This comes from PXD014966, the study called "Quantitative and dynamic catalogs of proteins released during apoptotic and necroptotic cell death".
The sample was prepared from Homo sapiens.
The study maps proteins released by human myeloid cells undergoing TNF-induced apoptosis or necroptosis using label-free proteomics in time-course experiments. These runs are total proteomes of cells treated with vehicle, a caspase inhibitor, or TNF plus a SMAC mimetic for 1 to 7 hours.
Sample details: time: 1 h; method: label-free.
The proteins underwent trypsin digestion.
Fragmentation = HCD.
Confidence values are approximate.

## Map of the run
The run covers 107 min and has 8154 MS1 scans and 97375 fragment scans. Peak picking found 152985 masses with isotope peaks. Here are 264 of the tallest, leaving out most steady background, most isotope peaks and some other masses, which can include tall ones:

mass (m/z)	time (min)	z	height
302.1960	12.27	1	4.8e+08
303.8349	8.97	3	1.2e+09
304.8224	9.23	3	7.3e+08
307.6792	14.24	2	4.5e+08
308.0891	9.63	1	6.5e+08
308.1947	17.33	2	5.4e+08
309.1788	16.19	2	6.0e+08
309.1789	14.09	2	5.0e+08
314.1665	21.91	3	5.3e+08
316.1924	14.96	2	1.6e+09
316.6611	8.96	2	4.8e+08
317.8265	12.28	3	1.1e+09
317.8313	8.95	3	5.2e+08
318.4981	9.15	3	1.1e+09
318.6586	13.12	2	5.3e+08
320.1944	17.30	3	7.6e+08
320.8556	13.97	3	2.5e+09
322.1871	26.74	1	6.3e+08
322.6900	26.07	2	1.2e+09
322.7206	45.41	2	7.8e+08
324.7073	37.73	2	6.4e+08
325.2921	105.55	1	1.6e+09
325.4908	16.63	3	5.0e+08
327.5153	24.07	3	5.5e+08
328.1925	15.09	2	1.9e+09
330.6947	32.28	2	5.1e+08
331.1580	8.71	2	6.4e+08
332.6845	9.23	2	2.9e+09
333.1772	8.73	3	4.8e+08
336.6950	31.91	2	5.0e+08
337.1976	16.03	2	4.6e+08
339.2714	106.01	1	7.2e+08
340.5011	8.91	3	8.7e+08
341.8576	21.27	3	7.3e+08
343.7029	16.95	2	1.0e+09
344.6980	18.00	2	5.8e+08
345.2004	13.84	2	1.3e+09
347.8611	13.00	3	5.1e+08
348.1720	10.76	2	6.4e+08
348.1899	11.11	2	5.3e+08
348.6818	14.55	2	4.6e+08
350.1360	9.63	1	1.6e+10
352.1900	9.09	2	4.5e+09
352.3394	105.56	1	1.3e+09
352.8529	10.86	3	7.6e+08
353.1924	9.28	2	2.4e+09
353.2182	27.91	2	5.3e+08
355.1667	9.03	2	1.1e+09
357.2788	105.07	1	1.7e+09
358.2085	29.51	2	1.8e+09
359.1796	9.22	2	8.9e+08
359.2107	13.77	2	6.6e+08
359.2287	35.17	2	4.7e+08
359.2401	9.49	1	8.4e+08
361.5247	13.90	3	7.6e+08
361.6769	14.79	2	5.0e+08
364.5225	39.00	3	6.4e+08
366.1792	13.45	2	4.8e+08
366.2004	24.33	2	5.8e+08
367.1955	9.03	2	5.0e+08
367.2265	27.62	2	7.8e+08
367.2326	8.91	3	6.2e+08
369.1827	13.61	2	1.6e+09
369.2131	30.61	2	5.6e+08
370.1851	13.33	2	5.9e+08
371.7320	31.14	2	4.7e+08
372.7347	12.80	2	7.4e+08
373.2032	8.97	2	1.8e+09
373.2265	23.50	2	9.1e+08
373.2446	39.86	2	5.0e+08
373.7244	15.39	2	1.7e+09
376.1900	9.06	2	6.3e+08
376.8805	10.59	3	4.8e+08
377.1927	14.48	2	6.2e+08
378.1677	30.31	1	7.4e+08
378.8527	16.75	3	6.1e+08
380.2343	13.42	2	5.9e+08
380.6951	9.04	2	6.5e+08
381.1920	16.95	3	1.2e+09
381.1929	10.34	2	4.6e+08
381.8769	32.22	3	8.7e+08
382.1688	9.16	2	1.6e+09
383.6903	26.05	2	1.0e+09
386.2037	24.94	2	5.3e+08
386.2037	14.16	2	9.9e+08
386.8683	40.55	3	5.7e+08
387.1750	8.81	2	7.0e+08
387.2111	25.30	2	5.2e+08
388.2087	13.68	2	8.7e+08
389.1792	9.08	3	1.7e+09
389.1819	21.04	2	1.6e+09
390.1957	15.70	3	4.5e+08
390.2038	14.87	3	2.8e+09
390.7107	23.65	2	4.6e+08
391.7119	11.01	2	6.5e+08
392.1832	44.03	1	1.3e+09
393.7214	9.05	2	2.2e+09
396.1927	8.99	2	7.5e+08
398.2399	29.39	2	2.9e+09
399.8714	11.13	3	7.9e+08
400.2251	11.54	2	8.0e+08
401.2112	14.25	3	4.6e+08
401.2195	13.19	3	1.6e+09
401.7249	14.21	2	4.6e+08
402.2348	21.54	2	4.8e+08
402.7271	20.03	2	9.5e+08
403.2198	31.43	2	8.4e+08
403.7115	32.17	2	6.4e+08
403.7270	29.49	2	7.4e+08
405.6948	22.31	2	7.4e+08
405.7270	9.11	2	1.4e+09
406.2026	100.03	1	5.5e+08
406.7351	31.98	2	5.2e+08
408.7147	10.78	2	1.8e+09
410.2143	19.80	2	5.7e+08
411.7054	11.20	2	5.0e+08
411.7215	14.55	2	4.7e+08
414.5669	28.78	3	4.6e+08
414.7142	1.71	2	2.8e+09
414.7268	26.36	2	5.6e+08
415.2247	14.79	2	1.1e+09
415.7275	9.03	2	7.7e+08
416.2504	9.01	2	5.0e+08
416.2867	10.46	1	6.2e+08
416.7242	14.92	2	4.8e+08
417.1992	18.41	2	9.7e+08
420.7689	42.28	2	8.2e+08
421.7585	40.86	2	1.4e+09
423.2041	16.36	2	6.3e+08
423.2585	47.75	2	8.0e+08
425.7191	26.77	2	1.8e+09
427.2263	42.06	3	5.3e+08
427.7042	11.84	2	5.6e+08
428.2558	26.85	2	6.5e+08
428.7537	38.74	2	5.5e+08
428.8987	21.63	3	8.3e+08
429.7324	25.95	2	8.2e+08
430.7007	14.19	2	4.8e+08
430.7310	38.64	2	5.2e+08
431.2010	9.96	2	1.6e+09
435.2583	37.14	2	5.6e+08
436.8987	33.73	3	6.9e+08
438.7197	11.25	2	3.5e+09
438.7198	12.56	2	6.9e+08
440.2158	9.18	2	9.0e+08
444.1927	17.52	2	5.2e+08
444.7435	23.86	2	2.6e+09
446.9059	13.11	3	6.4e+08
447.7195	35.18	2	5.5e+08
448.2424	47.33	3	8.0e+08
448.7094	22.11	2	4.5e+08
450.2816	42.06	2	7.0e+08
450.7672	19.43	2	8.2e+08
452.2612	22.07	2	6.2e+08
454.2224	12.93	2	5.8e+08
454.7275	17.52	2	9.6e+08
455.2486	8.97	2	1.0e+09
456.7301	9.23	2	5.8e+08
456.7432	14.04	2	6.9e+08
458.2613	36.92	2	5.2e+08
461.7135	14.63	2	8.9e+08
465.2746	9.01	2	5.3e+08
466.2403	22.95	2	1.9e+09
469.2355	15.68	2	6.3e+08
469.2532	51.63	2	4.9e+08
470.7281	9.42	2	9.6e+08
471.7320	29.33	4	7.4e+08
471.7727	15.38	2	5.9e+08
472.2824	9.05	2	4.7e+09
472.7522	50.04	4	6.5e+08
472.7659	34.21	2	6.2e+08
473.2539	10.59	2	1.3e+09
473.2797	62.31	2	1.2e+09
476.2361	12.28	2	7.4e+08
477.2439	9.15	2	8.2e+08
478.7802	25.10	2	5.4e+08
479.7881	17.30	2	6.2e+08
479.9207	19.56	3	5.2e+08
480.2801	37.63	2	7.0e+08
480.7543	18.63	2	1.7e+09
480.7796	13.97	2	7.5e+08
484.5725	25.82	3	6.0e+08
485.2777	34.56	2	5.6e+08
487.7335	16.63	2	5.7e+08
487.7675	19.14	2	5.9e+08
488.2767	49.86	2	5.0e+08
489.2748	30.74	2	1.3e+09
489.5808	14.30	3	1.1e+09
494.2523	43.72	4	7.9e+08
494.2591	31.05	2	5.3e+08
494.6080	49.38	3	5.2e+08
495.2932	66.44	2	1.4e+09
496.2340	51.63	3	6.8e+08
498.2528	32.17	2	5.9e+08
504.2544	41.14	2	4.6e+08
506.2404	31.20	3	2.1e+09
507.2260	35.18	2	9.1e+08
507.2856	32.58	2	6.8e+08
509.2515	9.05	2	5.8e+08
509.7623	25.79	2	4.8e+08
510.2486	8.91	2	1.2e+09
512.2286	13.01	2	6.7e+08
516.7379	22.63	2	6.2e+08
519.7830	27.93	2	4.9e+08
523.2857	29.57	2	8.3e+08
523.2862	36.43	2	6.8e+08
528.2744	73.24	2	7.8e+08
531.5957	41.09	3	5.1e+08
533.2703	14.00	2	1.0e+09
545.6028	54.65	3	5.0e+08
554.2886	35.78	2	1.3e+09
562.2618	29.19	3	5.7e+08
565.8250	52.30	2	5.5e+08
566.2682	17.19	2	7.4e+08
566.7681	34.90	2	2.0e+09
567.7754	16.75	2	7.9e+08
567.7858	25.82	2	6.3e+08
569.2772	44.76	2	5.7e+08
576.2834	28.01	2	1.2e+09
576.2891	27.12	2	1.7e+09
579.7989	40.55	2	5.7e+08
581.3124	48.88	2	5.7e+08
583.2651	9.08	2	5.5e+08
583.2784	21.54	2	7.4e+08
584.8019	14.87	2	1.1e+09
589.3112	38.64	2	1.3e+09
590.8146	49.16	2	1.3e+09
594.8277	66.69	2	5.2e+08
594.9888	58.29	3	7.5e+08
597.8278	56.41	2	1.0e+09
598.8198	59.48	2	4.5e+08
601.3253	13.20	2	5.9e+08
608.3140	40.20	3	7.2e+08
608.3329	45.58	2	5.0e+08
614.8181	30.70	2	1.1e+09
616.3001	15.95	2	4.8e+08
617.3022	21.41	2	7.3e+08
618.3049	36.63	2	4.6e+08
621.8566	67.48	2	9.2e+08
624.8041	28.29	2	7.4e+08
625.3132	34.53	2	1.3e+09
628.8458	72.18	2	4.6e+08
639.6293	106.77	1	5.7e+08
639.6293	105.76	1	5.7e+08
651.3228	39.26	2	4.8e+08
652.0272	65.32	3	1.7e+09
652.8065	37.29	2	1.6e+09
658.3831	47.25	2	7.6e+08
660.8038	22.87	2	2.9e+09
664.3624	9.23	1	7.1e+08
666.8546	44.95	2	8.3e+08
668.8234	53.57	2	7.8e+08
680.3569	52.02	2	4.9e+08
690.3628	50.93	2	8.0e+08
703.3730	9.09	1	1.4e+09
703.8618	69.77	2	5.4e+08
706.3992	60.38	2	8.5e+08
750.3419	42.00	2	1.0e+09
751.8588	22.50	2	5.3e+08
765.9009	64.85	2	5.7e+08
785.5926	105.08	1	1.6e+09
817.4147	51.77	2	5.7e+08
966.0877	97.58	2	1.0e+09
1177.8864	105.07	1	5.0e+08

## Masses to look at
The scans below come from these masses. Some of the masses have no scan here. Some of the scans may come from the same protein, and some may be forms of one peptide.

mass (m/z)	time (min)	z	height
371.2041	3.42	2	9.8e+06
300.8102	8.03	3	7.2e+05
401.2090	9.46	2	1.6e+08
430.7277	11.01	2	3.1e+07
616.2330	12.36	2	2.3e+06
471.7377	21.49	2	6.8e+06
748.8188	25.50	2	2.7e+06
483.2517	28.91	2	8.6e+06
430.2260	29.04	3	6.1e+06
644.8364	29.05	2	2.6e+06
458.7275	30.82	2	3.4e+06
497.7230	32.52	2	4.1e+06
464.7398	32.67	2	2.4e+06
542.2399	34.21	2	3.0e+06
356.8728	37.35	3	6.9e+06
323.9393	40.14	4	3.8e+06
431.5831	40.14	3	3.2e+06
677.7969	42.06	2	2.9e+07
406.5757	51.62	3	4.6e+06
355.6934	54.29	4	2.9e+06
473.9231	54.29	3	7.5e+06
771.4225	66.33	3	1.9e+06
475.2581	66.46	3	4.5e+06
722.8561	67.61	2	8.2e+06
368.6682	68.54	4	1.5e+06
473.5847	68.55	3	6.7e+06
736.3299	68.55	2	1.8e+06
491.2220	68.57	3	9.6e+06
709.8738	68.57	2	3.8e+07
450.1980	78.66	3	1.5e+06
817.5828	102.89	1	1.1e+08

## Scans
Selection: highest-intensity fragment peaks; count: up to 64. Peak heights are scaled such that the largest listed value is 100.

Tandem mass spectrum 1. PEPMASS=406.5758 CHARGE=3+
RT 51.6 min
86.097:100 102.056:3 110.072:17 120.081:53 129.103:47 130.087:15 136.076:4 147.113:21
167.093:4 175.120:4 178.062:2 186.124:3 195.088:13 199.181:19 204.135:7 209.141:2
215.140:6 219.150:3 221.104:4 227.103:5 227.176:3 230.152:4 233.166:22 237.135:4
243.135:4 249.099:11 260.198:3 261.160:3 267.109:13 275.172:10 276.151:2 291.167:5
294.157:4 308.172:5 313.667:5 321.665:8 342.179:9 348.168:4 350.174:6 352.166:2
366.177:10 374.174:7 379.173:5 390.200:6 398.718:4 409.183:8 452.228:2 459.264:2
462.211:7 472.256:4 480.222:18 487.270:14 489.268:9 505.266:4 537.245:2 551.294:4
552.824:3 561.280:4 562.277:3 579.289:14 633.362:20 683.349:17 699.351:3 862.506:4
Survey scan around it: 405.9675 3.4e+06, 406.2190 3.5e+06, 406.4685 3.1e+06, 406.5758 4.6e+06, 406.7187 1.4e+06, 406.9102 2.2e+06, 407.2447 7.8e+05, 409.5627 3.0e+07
Peak identities: y1+ (147.113); y2+ (260.198); y3++ (204.135); y5+ (633.362); y7+ (862.506); y9++ (552.824); b2+ (227.176); y1-H2O+ (129.103); y1-NH3+ (130.087); y8-H2O++ (487.270); a2+ (199.181); LE-CO internal (215.140); PE internal (227.103); TK internal (230.152); FL-CO internal (233.166); LE internal (243.135); FL internal (261.160); PEF internal (374.174); immonium L/I (86.097); immonium E (102.056); immonium F (120.081)
Best hit: LLETKPEFLK (prob. 99%)
From: Rho GTPase-activating protein 35 (ARHGAP35, Q9NRY4)

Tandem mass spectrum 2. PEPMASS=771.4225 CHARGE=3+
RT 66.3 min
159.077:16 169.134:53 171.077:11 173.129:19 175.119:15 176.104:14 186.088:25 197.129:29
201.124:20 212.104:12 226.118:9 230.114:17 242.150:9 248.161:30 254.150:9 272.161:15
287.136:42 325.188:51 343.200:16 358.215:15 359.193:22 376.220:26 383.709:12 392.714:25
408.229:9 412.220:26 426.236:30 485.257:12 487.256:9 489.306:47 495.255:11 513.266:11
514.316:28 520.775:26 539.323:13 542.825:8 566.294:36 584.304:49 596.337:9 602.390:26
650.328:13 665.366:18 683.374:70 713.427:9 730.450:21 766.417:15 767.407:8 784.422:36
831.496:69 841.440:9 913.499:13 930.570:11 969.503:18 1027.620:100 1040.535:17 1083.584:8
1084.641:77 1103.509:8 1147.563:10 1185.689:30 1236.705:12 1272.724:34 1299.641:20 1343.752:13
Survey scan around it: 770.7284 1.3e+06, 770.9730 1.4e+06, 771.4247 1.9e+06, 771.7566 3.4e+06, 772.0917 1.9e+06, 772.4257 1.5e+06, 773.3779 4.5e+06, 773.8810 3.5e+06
Peak identities: y2+ (248.161); y3+ (376.220); y4+ (489.306); y5+ (602.390); y6+ (730.450); y7+ (831.496); y8+ (930.570); y9+ (1027.620); y9++ (514.316); y10+ (1084.641); y10++ (542.825); y11+ (1185.689); y12+ (1272.724); y13+ (1343.752); b2+ (197.129); b3+ (325.188); b4+ (426.236); b5+ (513.266); b6+ (584.304); b7+ (683.374); b8+ (784.422); b9+ (841.440); b10+ (969.503); b11+ (1040.535); y3-H2O+ (358.215); y3-NH3+ (359.193); y6-NH3+ (713.427); b4-H2O+ (408.229); b5-H2O+ (495.255); b6-H2O+ (566.294); b7-H2O+ (665.366); b8-H2O+ (766.417); a2+ (169.134); SA internal (159.077); VT-CO internal (173.129); GQ internal (186.088); VT internal (201.124); QT-H2O internal (212.104); QT internal (230.114); QI internal (242.150); GPV internal (254.150); AVT internal (272.161); TGQ internal (287.136); TQI internal (343.200); PVTQI internal (539.323)
Best hit: PVQTSAVTGQASTGPVTQIIQTK (prob. 99%)
From: Host cell factor 1 (HCFC1, P51610)

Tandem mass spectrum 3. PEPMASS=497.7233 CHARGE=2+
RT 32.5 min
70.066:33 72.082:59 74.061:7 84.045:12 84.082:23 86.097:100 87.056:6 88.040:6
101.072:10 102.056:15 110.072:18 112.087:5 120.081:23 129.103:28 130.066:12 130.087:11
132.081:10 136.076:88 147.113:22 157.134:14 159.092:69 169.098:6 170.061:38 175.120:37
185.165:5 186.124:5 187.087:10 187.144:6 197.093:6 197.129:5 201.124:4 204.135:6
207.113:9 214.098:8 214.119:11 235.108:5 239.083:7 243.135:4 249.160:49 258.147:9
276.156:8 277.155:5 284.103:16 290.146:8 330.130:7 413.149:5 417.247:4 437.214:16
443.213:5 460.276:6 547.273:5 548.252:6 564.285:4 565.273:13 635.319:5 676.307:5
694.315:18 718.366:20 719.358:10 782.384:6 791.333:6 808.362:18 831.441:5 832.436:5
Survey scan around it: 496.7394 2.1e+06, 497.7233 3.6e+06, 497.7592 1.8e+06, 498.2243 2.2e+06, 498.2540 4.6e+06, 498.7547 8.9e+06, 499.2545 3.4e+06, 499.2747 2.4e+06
Peak identities: y1+ (175.120); y2+ (290.146); y3+ (437.214); y4+ (565.273); y5+ (694.315); y6+ (808.362); y4-NH3+ (548.252); y5-H2O+ (676.307); y6-NH3+ (791.333); b2-NH3+ (284.103); b3-NH3+ (413.149); immonium E-H2O (84.045); immonium N (87.056); immonium D (88.040); immonium Q (101.072); immonium E (102.056); immonium R-NH3 (112.087); immonium F (120.081); immonium W (159.092)
Best hit: WNEQFDR (prob. 99%)
From: Serpin B8 (SERPINB8, P50452)
Probable second peptide in the scan: VNFAM(+15.99)NVGK (2+), giving y1+ (147.113); y2+ (204.135); b2+ (214.119); y4+ (417.247); y5+ (564.285); y6+ (635.319); y7+ (782.384)

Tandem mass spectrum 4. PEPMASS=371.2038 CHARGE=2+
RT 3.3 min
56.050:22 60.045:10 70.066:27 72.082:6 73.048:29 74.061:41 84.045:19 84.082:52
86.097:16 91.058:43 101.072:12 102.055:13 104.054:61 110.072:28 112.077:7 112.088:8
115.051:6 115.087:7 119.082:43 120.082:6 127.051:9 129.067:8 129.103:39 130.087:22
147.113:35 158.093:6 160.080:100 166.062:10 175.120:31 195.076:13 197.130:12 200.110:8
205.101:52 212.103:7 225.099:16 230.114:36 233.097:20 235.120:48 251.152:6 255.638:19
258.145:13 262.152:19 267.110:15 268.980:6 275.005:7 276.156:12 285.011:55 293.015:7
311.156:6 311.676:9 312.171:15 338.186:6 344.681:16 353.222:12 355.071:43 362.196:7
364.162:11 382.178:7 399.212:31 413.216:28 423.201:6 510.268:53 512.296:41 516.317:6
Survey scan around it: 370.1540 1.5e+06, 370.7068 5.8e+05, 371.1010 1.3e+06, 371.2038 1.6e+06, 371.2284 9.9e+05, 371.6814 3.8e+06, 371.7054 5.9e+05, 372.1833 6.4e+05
Peak identities: y1+ (175.120); y2+ (262.152); y3+ (399.212); y4+ (512.296); b3+ (230.114); y1-NH3+ (158.093); y6-H2O++ (311.676); y6-NH3++ (312.171); b3-H2O+ (212.103); a1+ (74.061); precursor-H2O++ (362.196); LHS internal (338.186); immonium S (60.045); immonium L/I (86.097); immonium H (110.072); immonium R-NH3 (112.088)
Best hit: TGALHSR (prob. 80%)
From: Forkhead box protein L2 (FOXL2, P58012), if the peptide is right

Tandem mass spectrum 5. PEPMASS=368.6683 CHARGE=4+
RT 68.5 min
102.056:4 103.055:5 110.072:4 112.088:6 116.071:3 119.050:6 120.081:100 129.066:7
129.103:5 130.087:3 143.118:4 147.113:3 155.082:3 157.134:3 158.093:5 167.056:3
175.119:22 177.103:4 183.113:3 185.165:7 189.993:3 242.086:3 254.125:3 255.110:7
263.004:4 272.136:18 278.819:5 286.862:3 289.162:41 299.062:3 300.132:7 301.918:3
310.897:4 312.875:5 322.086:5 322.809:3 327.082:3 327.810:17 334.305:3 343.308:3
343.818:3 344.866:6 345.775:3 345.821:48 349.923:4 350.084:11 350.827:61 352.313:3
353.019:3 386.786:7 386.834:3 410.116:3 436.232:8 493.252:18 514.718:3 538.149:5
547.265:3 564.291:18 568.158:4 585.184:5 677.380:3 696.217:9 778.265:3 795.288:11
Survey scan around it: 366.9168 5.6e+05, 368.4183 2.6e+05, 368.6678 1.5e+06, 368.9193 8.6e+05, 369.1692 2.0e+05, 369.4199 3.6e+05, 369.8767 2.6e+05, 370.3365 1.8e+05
Peak identities: y1+ (175.119); y2+ (289.162); y3+ (436.232); y4+ (493.252); y5+ (564.291); y6+ (677.380); b2+ (129.066); b6+ (568.158); b7+ (696.217); b8+ (795.288); y1-NH3+ (158.093); y2-NH3+ (272.136); y5-NH3+ (547.265); b8-NH3+ (778.265); immonium R-NH3 (112.088); immonium F (120.081)
Best hit: GAVSAEQVIAGFNR + an iron(III) ion in place of three protons (+52.911 Da) (site open) (prob. 90%)
From: Prefoldin subunit 2 (PFDN2, Q9UHV9)

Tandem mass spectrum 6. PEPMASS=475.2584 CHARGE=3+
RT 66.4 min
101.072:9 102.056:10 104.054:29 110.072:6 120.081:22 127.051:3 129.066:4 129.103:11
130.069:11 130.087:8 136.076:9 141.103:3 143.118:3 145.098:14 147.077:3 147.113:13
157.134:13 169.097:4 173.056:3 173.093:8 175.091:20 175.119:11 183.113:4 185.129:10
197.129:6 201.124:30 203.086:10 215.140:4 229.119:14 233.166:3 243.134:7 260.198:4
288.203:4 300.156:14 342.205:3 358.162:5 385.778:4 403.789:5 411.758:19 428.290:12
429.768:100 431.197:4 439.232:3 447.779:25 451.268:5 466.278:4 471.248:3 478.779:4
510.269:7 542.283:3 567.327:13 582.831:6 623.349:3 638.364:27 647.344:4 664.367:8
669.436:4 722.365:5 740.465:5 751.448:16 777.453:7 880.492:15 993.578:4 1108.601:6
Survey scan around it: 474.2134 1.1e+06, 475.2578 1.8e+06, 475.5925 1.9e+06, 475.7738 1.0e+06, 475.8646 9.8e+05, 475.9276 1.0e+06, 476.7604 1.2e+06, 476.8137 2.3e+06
Peak identities: y1+ (147.113); y3+ (466.278); y4+ (567.327); y5+ (638.364); y6+ (751.448); y7+ (880.492); y8+ (993.578); y9+ (1108.601); b2+ (203.086); b4+ (431.197); y1-H2O+ (129.103); y1-NH3+ (130.087); a2+ (175.091); ALD internal (300.156); LDI internal (342.205); DIE internal (358.162); LDIE internal (471.248); immonium E (102.056); immonium M (104.054); immonium Y (136.076)
Best hit: MALDIEIATYRK (prob. 99%)
From: Vimentin (VIM, P08670) (or a close relative)

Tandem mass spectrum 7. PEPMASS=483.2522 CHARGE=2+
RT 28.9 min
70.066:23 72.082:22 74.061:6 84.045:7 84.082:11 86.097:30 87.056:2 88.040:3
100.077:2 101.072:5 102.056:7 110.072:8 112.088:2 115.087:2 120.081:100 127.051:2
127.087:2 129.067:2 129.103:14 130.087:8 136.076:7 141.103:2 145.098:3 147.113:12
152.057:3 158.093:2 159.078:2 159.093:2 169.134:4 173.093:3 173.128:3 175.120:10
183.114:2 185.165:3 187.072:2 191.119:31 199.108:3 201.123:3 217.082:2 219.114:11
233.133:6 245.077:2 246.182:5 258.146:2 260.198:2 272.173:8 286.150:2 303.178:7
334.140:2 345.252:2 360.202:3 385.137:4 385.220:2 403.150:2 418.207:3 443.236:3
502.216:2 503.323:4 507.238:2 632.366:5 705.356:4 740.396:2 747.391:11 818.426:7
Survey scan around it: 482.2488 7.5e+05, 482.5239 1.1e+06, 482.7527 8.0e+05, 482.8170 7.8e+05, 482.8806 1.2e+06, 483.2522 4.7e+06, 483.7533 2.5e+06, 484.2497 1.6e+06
Peak identities: y1+ (147.113); y2+ (246.182); y3+ (345.252); y5+ (503.323); y6+ (632.366); y7+ (747.391); y8+ (818.426); b2+ (219.114); b3+ (334.140); y1-H2O+ (129.103); y1-NH3+ (130.087); a2+ (191.119); GT internal (159.078); TV-CO internal (173.128); TV-H2O internal (183.114); AD internal (187.072); TV internal (201.123); DE-CO internal (217.082); DE internal (245.077); GTV internal (258.146); DEGT internal (403.150); immonium V (72.082); immonium T (74.061); immonium E-H2O (84.045); immonium K-NH3 (84.082); immonium D (88.040); immonium E (102.056); immonium F (120.081)
Best hit: FADEGTVVK (prob. 99%)
From: Putative E3 ubiquitin-protein ligase UBR7 (UBR7, Q8N806)

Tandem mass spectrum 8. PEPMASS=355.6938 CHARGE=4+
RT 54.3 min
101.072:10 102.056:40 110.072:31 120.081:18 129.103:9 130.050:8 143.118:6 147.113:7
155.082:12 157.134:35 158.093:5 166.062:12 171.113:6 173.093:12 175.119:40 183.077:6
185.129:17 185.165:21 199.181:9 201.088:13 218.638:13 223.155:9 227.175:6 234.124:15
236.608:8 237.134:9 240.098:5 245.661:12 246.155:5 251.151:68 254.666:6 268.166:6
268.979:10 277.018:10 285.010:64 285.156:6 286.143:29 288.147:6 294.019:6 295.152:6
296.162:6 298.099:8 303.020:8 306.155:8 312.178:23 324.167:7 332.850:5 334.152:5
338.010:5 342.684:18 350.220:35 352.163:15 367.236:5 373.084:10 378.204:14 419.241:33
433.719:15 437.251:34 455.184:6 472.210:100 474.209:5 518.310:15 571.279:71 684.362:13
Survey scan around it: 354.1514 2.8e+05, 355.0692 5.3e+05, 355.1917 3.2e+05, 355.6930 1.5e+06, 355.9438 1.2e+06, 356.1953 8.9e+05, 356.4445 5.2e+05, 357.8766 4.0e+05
Peak identities: y1+ (175.119); y2+ (312.178); y3+ (472.210); y3++ (236.608); y4+ (571.279); y4++ (286.143); y5+ (684.362); y5++ (342.684); y6++ (378.204); b2+ (251.151); b3+ (350.220); b4+ (437.251); y1-NH3+ (158.093); y2-NH3+ (295.152); y3-NH3+ (455.184); y7-H2O++ (433.719); b4-H2O+ (419.241); b5-H2O+ (518.310); a2+ (223.155); AL-CO internal (157.134); EA-CO internal (173.093); EA-H2O internal (183.077); AL internal (185.129); EA internal (201.088); HV internal (237.134); C(+57.02)H internal (298.099); HVS-H2O internal (306.155); HVS internal (324.167); immonium E (102.056); immonium H (110.072)
Best hit: LHVSVEALVC(+57.02)HR (prob. 99%)
From: Sorting nexin-2 (SNX2, O60749)

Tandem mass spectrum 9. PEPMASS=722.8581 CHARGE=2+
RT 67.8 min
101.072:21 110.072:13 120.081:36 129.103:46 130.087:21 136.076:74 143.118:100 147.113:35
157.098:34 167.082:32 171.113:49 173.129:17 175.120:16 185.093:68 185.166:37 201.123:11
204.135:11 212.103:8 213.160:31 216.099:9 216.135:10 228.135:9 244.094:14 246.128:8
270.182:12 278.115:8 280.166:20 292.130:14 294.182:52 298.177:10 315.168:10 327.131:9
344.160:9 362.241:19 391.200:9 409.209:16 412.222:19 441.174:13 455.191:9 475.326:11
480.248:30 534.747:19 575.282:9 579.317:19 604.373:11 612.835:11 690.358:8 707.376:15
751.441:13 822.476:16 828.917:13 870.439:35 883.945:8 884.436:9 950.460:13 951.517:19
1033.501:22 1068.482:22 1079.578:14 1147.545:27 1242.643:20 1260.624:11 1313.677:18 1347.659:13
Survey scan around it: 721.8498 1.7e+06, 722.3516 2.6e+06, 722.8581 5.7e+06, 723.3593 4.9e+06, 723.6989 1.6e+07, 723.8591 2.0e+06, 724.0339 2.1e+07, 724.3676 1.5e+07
Peak identities: nothing assigned
Best hit: none found
Seems to contain ions of: GIVDQSQQAYQEAFEISKK (3+), giving y1+ (147.113); b2+ (171.113); b3+ (270.182); y3+ (362.241); y4+ (475.326); y7+ (822.476); y8+ (951.517); y9+ (1079.578); y10+ (1242.643); y11+ (1313.677)

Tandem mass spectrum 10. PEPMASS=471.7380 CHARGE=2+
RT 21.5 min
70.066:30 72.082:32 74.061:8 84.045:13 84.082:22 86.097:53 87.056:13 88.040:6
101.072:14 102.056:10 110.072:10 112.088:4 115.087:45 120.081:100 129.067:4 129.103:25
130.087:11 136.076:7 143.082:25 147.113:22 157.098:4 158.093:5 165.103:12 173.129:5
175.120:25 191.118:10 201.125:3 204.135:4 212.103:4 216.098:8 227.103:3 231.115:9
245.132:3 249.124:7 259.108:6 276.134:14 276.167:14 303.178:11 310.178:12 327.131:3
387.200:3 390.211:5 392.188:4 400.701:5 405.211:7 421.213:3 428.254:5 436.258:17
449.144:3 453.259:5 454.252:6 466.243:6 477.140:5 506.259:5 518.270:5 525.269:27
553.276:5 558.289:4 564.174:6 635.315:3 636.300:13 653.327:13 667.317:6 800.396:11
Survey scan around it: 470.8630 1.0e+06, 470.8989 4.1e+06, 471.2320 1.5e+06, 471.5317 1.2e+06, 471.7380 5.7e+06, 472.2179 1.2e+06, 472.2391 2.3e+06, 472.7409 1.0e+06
Peak identities: y1+ (147.113); y2+ (310.178); y4+ (525.269); y5+ (653.327); y6+ (800.396); y6++ (400.701); b2+ (143.082); y1-H2O+ (129.103); y1-NH3+ (130.087); y3-NH3+ (421.213); y5-H2O+ (635.315); y5-NH3+ (636.300); y6-NH3++ (392.188); a2+ (115.087); immonium Q-NH3 (84.045); immonium K-NH3 (84.082); immonium Q (101.072); immonium F (120.081); immonium Y (136.076)
Best hit: AAFQSQYK (prob. 99%)
From: ATP-dependent RNA helicase DDX42 (DDX42, Q86XP3)

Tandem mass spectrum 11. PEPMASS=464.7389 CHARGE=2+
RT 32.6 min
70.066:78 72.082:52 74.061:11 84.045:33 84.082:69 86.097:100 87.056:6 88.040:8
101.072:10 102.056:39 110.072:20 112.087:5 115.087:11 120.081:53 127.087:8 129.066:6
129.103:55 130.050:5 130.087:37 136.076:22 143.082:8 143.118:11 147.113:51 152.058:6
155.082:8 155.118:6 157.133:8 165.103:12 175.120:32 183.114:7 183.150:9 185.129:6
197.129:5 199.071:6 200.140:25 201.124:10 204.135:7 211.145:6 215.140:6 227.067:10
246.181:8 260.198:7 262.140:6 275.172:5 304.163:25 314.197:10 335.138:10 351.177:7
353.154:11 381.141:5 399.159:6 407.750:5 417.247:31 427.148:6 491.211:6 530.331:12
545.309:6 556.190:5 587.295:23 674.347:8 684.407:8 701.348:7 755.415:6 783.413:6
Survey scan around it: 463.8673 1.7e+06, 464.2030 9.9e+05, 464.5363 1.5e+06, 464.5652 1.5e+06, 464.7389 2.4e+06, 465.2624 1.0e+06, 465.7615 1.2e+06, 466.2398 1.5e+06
Peak identities: y1+ (175.120); y2+ (304.163); y3+ (417.247); y4+ (530.331); y5++ (314.197); y6+ (684.407); b2-H2O+ (227.067); b4-H2O+ (381.141); a1+ (102.056); immonium P (70.066); immonium E-H2O (84.045); immonium L/I (86.097); immonium D (88.040); immonium R-NH3 (112.087)
Best hit: EDGPLLER (prob. 99%)
From: tRNA (guanosine(18)-2'-O)-methyltransferase TARBP1 (TARBP1, Q13395)

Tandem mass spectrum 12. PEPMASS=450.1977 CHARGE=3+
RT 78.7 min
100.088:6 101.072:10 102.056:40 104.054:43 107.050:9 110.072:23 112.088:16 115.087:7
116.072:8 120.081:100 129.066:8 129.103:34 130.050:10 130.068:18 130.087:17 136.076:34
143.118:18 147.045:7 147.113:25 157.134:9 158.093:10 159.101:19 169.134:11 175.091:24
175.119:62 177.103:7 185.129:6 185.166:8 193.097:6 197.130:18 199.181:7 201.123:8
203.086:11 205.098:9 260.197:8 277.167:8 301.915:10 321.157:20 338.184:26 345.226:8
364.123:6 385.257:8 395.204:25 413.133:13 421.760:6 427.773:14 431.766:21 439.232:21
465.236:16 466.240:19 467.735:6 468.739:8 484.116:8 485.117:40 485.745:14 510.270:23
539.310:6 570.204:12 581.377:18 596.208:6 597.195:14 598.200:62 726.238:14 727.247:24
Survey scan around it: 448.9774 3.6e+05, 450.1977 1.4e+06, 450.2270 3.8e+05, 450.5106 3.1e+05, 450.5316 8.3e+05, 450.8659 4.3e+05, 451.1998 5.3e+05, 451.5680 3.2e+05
Peak identities: y1+ (175.119); y2+ (338.184); y3+ (439.232); y4+ (510.270); b2+ (203.086); b5+ (597.195); b6+ (726.238); y1-NH3+ (158.093); y2-NH3+ (321.157); a2+ (175.091); immonium E (102.056); immonium M (104.054); immonium R-NH3 (112.088); immonium Y (136.076)
Best hit: MALDIEIATYR + an iron(III) ion in place of three protons (+52.911 Da) (site open) (prob. 90%)
From: Vimentin (VIM, P08670) (or a close relative)

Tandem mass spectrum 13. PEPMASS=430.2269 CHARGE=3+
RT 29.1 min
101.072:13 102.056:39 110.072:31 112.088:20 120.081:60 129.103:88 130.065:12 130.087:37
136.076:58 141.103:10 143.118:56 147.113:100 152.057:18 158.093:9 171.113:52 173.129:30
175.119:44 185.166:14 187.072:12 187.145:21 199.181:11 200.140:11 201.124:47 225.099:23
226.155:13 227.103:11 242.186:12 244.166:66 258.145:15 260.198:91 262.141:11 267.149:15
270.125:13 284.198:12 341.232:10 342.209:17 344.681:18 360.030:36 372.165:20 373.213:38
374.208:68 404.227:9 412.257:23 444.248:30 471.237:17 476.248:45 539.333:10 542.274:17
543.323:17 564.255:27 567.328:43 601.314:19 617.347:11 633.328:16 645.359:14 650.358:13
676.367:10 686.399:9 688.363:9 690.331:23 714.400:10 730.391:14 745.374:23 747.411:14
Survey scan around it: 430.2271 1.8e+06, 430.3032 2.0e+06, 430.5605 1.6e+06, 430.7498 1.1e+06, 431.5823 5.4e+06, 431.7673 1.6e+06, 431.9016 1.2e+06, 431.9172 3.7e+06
Peak identities: y1+ (147.113); y4+ (476.248); y6+ (676.367); y7+ (747.411); y7++ (374.208); y11++ (601.314); b2+ (225.099); b3+ (372.165); b4+ (471.237); b5+ (542.274); y1-H2O+ (129.103); y1-NH3+ (130.087); y2-NH3+ (258.145); immonium Q (101.072); immonium H (110.072); immonium F (120.081)
Best hit: SHFVAASLSNQK (prob. 99%)
From: ATP-dependent RNA helicase DDX42 (DDX42, Q86XP3)

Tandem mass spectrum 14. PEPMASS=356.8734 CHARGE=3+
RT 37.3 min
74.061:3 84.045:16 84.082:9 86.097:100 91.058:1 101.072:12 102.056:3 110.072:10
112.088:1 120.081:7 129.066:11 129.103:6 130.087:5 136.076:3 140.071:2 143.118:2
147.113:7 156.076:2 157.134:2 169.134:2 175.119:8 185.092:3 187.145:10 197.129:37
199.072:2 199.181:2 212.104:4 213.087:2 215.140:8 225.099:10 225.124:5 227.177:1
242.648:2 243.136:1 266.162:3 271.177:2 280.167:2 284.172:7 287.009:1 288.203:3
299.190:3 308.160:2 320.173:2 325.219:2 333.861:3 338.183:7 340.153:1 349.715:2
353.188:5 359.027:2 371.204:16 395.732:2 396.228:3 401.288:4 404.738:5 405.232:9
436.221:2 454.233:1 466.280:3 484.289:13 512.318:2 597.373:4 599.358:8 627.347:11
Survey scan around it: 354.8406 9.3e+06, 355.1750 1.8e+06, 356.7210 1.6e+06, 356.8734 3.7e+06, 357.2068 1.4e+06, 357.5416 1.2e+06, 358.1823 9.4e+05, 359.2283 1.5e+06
Peak identities: y1+ (147.113); y1++ (74.061); y2+ (284.172); y3+ (371.204); y4+ (484.289); y4++ (242.648); y5+ (597.373); y5++ (299.190); y6++ (349.715); b2+ (243.136); y1-H2O+ (129.103); y1-NH3+ (130.087); y2-H2O+ (266.162); y4-H2O+ (466.280); y7-H2O++ (404.738); y7-NH3++ (405.232); b2-H2O+ (225.124); b4-H2O+ (454.233); a1+ (102.056); a2+ (215.140); LL-CO internal (199.181); SH internal (225.099); LL internal (227.177); LSH-H2O internal (320.173); LSH internal (338.183); immonium E-H2O (84.045); immonium K-NH3 (84.082); immonium L/I (86.097); immonium Q (101.072); immonium H (110.072)
Best hit: EIQTLLSHK (prob. 99%)
From: Nucleolar protein 14 (NOP14, P78316)

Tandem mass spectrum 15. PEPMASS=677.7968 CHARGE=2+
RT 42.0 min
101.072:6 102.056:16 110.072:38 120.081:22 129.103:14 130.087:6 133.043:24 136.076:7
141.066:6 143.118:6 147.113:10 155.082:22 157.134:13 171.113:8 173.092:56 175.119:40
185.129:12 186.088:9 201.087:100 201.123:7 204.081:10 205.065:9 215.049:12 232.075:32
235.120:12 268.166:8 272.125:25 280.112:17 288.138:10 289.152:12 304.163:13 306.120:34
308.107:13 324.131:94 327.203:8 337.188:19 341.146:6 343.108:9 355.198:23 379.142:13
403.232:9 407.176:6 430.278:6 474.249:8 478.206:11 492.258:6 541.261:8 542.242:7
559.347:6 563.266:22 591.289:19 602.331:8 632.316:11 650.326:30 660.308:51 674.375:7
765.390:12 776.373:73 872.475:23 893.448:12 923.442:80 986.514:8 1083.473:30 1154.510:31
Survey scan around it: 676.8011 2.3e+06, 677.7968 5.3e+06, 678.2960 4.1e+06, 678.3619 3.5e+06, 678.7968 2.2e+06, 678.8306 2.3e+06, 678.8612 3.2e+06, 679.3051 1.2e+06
Peak identities: y1+ (175.119); y2+ (304.163); y3+ (403.232); y4+ (563.266); y6+ (776.373); y7+ (923.442); y8+ (1083.473); y8++ (542.242); y9+ (1154.510); b2+ (201.087); b3+ (272.125); a2+ (173.092); AC(+57.02)F internal (379.142); C(+57.02)FV internal (407.176); immonium E (102.056); immonium F (120.081); immonium C(cam) (133.043)
Best hit: AEAC(+57.02)FVNC(+57.02)VER (prob. 99%)
From: Mitochondrial import inner membrane translocase subunit Tim8 A (TIMM8A, O60220)

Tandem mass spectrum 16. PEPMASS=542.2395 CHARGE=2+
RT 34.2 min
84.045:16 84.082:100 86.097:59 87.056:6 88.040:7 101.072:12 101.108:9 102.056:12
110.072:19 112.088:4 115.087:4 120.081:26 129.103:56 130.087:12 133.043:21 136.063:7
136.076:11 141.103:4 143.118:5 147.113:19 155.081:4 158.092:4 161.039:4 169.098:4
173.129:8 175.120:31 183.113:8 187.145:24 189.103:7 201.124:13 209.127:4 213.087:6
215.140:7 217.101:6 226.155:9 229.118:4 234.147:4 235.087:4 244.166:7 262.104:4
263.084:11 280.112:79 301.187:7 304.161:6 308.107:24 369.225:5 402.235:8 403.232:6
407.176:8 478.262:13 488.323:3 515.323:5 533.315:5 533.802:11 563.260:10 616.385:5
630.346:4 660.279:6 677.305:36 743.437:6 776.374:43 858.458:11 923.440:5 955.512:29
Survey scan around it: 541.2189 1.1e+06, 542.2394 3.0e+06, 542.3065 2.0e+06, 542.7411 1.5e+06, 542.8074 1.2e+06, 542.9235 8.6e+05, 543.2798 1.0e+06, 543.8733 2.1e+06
Compared with scan 15, this peptide measures about 271.11 Da lighter. Shared peaks include that scan's y1+, y2+, y3+, y4+, y6+ and y7+.
Peak identities: y1+ (175.120); y2+ (304.161); y3+ (403.232); y4+ (563.260); y5+ (677.305); y6+ (776.374); y7+ (923.440); b2+ (308.107); b3+ (407.176); y1-NH3+ (158.092); y5-NH3+ (660.279); a1+ (133.043); a2+ (280.112); immonium E-H2O (84.045); immonium N (87.056); immonium E (102.056); immonium R-NH3 (112.088); immonium F (120.081)
Best hit: C(+57.02)FVNC(+57.02)VER (prob. 99%)
From: Mitochondrial import inner membrane translocase subunit Tim8 A (TIMM8A, O60220)

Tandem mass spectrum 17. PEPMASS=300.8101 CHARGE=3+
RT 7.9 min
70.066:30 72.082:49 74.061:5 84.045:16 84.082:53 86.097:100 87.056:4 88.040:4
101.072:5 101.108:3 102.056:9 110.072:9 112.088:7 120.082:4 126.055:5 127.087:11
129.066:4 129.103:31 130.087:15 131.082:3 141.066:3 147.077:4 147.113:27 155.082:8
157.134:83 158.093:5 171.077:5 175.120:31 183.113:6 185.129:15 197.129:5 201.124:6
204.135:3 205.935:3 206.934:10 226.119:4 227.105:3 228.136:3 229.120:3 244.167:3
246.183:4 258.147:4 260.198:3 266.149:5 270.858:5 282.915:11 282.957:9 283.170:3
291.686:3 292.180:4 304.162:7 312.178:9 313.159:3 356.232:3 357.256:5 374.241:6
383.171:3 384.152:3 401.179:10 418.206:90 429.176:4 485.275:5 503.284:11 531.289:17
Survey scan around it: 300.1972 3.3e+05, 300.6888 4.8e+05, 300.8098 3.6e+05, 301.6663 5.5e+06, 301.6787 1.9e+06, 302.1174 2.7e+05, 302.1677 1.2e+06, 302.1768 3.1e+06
Peak identities: y1+ (175.120); y2+ (312.178); b2+ (201.124); y1-NH3+ (158.093); b2-H2O+ (183.113); immonium L/I (86.097); immonium D (88.040); immonium H (110.072); immonium R-NH3 (112.088)
Best hit: LSSADDHR (prob. 40%); SPGPGSGGER (prob. 10%)
From: Heat shock 70 kDa protein 13 (HSPA13, P48723), if the peptide is right

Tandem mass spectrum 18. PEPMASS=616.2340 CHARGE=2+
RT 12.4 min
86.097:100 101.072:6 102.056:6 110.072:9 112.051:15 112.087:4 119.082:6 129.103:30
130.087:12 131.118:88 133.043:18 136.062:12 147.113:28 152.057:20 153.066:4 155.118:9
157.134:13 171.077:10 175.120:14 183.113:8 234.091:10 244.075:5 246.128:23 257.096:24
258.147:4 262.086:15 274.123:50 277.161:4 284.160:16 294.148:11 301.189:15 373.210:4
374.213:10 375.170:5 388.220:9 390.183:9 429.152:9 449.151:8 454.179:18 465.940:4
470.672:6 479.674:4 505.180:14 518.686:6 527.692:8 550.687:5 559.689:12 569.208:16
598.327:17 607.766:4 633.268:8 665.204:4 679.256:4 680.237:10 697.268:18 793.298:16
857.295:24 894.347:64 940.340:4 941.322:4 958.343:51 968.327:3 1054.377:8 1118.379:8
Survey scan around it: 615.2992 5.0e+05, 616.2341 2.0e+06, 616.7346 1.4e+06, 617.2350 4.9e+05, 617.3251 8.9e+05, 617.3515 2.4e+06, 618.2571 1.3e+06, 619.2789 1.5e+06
Peak identities: y1+ (147.113); y2+ (294.148); y3+ (454.179); y4+ (569.208); y5+ (697.268); y6+ (857.295); y6++ (429.152); y7+ (958.343); y7++ (479.674); y8+ (1118.379); y8++ (559.689); b2+ (274.123); b3+ (375.170); y1-H2O+ (129.103); y1-NH3+ (130.087); y3-CH4SO+ (390.183); y5-CH4SO+ (633.268); y5-H2O+ (679.256); y5-NH3+ (680.237); y6-CH4SO+ (793.298); y7-CH4SO+ (894.347); y7-H2O+ (940.340); y7-NH3+ (941.322); y7-H2O++ (470.672); y8-CH4SO+ (1054.377); y8-CH4SO++ (527.692); y8-H2O++ (550.687); a2+ (246.128); C(+57.02)T-CO internal (234.091); C(+57.02)T-H2O internal (244.075); C(+57.02)T internal (262.086); immonium L/I (86.097); immonium Q (101.072); immonium C(cam) (133.043)
Best hit: LC(+57.02)TC(+57.02)QDC(+57.02)M(+15.99)K (prob. 99%)
From: Putative E3 ubiquitin-protein ligase UBR7 (UBR7, Q8N806)

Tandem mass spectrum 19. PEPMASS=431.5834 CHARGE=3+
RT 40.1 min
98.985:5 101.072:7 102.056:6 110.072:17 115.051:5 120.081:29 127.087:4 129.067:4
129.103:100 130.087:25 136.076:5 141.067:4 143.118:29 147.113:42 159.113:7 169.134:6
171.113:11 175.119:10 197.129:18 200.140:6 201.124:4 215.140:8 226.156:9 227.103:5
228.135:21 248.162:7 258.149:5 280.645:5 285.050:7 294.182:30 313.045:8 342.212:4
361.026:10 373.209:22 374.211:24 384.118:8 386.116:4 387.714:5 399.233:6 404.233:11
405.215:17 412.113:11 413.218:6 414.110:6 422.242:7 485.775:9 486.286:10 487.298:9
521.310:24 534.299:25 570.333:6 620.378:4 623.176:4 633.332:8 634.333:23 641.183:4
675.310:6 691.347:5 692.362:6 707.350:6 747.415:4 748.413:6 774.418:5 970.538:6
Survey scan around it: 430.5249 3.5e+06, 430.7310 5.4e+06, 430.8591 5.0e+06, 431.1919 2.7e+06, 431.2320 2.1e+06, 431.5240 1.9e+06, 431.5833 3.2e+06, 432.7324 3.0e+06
Peak identities: y1+ (147.113); y2+ (248.162); y6+ (774.418); y6++ (387.714); y8+ (970.538); y8++ (485.775); y9++ (534.299); y10+++ (399.233); b2+ (226.156); y1-H2O+ (129.103); y1-NH3+ (130.087); PPV internal (294.182); PPVHFE internal (707.350); immonium E (102.056); immonium H (110.072); immonium F (120.081)
Best hit: PKPPVHFEITK (prob. 99%)
From: Rho GTPase-activating protein 35 (ARHGAP35, Q9NRY4)

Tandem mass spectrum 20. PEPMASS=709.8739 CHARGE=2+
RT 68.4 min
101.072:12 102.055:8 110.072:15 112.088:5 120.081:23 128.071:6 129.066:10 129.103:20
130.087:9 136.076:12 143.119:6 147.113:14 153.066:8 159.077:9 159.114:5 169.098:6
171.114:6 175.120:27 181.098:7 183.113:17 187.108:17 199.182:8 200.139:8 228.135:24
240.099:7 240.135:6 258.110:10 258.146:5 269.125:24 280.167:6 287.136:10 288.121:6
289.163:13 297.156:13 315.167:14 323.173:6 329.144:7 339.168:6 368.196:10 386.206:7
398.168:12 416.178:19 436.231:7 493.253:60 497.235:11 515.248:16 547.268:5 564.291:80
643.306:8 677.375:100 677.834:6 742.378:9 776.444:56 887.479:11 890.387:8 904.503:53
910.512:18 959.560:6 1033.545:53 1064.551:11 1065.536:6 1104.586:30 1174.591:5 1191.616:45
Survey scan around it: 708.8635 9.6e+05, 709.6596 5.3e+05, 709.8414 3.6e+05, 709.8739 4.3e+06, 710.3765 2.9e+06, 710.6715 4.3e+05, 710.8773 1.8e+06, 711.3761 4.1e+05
Against scan 5, the neutral mass is about 52.91 Da lighter. Recurring here: scan 5's b2+, y1+, y2+, y3+, y4+, y5+ and y6+. Moved by the same mass: scan 5's b6+ to 515.248, b7+ to 643.306, b8+ to 742.378.
Peak identities: y1+ (175.120); y2+ (289.163); y3+ (436.231); y4+ (493.253); y5+ (564.291); y6+ (677.375); y7+ (776.444); y8+ (904.503); y9+ (1033.545); y10+ (1104.586); y11+ (1191.616); b2+ (129.066); b3+ (228.135); b4+ (315.167); b5+ (386.206); b6+ (515.248); b7+ (643.306); b8+ (742.378); y5-NH3+ (547.268); y8-NH3+ (887.479); y11-NH3+ (1174.591); b4-H2O+ (297.156); b5-H2O+ (368.196); b6-H2O+ (497.235); a2+ (101.072); a3+ (200.139); AV-CO internal (143.119); SA internal (159.077); VS-CO internal (159.114); VS-H2O internal (169.098); AV internal (171.114); VS internal (187.108); EQ-H2O internal (240.099); AVS-H2O internal (240.135); EQ internal (258.110); AVS internal (258.146); SAE internal (288.121); AEQ internal (329.144); SAEQ internal (416.178); immonium E (102.055); immonium R-NH3 (112.088); immonium F (120.081)
Best hit: GAVSAEQVIAGFNR (prob. 99%)
From: Prefoldin subunit 2 (PFDN2, Q9UHV9)

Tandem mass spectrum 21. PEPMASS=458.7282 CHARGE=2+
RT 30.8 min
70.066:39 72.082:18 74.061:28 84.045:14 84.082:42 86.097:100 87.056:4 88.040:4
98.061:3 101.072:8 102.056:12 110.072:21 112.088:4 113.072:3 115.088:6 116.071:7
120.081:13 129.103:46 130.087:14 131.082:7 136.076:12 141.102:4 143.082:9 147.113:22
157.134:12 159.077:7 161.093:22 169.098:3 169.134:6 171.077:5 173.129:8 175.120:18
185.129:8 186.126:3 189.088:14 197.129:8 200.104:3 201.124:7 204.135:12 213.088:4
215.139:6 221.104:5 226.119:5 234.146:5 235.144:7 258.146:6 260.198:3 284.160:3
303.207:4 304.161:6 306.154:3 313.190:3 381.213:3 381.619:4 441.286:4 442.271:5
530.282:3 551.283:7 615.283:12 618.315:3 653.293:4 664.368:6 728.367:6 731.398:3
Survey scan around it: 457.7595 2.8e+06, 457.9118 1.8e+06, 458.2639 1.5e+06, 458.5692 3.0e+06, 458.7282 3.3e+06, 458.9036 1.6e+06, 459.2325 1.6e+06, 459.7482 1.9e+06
Peak identities: y1+ (147.113); y2+ (234.146); y3+ (381.213); y5+ (615.283); y6+ (728.367); b2+ (189.088); y1-H2O+ (129.103); y1-NH3+ (130.087); y5-CH4SO+ (551.283); y6-CH4SO+ (664.368); b2-H2O+ (171.077); b3-H2O+ (284.160); a1+ (74.061); a2+ (161.093); immonium K-NH3 (84.082); immonium L/I (86.097); immonium F (120.081)
Best hit: TSLSM(+15.99)FSK (prob. 99%)
From: Sorting nexin-2 (SNX2, O60749)

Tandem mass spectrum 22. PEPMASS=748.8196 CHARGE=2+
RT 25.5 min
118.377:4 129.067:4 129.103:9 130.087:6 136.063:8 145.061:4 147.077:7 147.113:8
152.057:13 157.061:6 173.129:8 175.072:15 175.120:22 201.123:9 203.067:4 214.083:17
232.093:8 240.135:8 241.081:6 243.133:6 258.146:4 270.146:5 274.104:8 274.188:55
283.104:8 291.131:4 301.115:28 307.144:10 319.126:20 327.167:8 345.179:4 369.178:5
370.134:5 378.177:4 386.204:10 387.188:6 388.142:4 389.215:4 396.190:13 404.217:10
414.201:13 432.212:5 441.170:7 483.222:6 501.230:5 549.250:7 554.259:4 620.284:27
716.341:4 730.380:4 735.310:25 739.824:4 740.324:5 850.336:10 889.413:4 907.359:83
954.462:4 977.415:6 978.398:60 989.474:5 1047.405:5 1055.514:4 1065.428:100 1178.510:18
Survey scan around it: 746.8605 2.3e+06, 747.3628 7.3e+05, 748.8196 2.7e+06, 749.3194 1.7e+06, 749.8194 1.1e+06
Peak identities: y1+ (175.120); y2+ (274.188); y3+ (389.215); y4+ (549.250); y5+ (620.284); y6+ (735.310); y7+ (850.336); y8+ (907.359); y9+ (978.398); y10+ (1065.428); y11+ (1178.510); b2+ (175.072); b3+ (232.093); b4+ (319.126); b5+ (432.212); b2-H2O+ (157.061); b3-H2O+ (214.083); b4-H2O+ (301.115); b5-H2O+ (414.201); b6-H2O+ (501.230); a2+ (147.077); a4+ (291.131); a5+ (404.217); AG internal (129.067); SG internal (145.061); SL-CO internal (173.129); SL internal (201.123); GSL-H2O internal (240.135); GSL internal (258.146); SGSL internal (345.179)
Best hit: SSGSLSAGDDAC(+57.02)DVR (prob. 99%)
From: Methionine--tRNA ligase, mitochondrial (MARS2, Q96GW9)

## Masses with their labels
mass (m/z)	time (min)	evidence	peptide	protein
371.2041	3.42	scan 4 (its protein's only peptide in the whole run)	TGALHSR (uncertain)	FOXL2, if the peptide is right (rests on one peptide)
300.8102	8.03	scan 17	LSSADDHR (only a guess)	HSPA13, if the peptide is right
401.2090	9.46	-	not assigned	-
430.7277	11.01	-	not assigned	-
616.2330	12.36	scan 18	LC(+57.02)TC(+57.02)QDC(+57.02)M(+15.99)K	UBR7
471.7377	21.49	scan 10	AAFQSQYK	DDX42
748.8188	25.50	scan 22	SSGSLSAGDDAC(+57.02)DVR	MARS2
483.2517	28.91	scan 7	FADEGTVVK	UBR7
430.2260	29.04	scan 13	SHFVAASLSNQK	DDX42
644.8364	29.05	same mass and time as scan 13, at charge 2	SHFVAASLSNQK	DDX42
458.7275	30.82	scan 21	TSLSM(+15.99)FSK	SNX2
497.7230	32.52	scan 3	WNEQFDR	SERPINB8
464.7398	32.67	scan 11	EDGPLLER	TARBP1
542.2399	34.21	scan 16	C(+57.02)FVNC(+57.02)VER	TIMM8A
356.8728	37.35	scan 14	EIQTLLSHK	NOP14
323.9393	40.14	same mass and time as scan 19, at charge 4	PKPPVHFEITK	ARHGAP35
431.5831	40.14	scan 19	PKPPVHFEITK	ARHGAP35
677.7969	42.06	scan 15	AEAC(+57.02)FVNC(+57.02)VER	TIMM8A
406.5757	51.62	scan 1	LLETKPEFLK	ARHGAP35
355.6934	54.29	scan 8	LHVSVEALVC(+57.02)HR	SNX2
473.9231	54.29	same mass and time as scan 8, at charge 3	LHVSVEALVC(+57.02)HR	SNX2
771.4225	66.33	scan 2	PVQTSAVTGQASTGPVTQIIQTK	HCFC1
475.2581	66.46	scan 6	MALDIEIATYRK	VIM (or a close relative)
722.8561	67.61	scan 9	not assigned	-
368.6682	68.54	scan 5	GAVSAEQVIAGFNR with an iron(III) ion in place of three protons (+52.911 Da) (unlocalised)	PFDN2
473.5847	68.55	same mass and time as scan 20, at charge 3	GAVSAEQVIAGFNR	PFDN2
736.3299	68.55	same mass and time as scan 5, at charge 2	GAVSAEQVIAGFNR with an iron(III) ion in place of three protons (+52.911 Da); the site is not settled	PFDN2
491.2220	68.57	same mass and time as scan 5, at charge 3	GAVSAEQVIAGFNR plus an iron(III) ion in place of three protons (+52.911 Da), site not determined	PFDN2
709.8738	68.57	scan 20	GAVSAEQVIAGFNR	PFDN2
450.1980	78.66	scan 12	MALDIEIATYR with an iron(III) ion in place of three protons (+52.911 Da) (unlocalised)	VIM (or a close relative)
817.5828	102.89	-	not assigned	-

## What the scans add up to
- Scans 1 and 19: 2 peptides of Rho GTPase-activating protein 35 (ARHGAP35, Q9NRY4). These scans cover residues 369-378 and 1043-1053 of its 1499 residues.
- Scans 6 and 12: 2 peptides of Vimentin (VIM, P08670). These scans cover residues 391-402 of its 466 residues. Each could also come from a close relative.
- Scans 7 and 18: 2 peptides of Putative E3 ubiquitin-protein ligase UBR7 (UBR7, Q8N806). These scans cover residues 313-321 and 390-398 of its 425 residues.
- Scans 8 and 21: 2 peptides of Sorting nexin-2 (SNX2, O60749). These scans cover residues 168-175 and 323-334 of its 519 residues.
- Scans 10 and 13: 2 peptides of ATP-dependent RNA helicase DDX42 (DDX42, Q86XP3). These scans cover residues 701-720 of its 938 residues.
- Scans 15 and 16: 2 peptides of Mitochondrial import inner membrane translocase subunit Tim8 A (TIMM8A, O60220). These scans cover residues 59-69 of its 97 residues.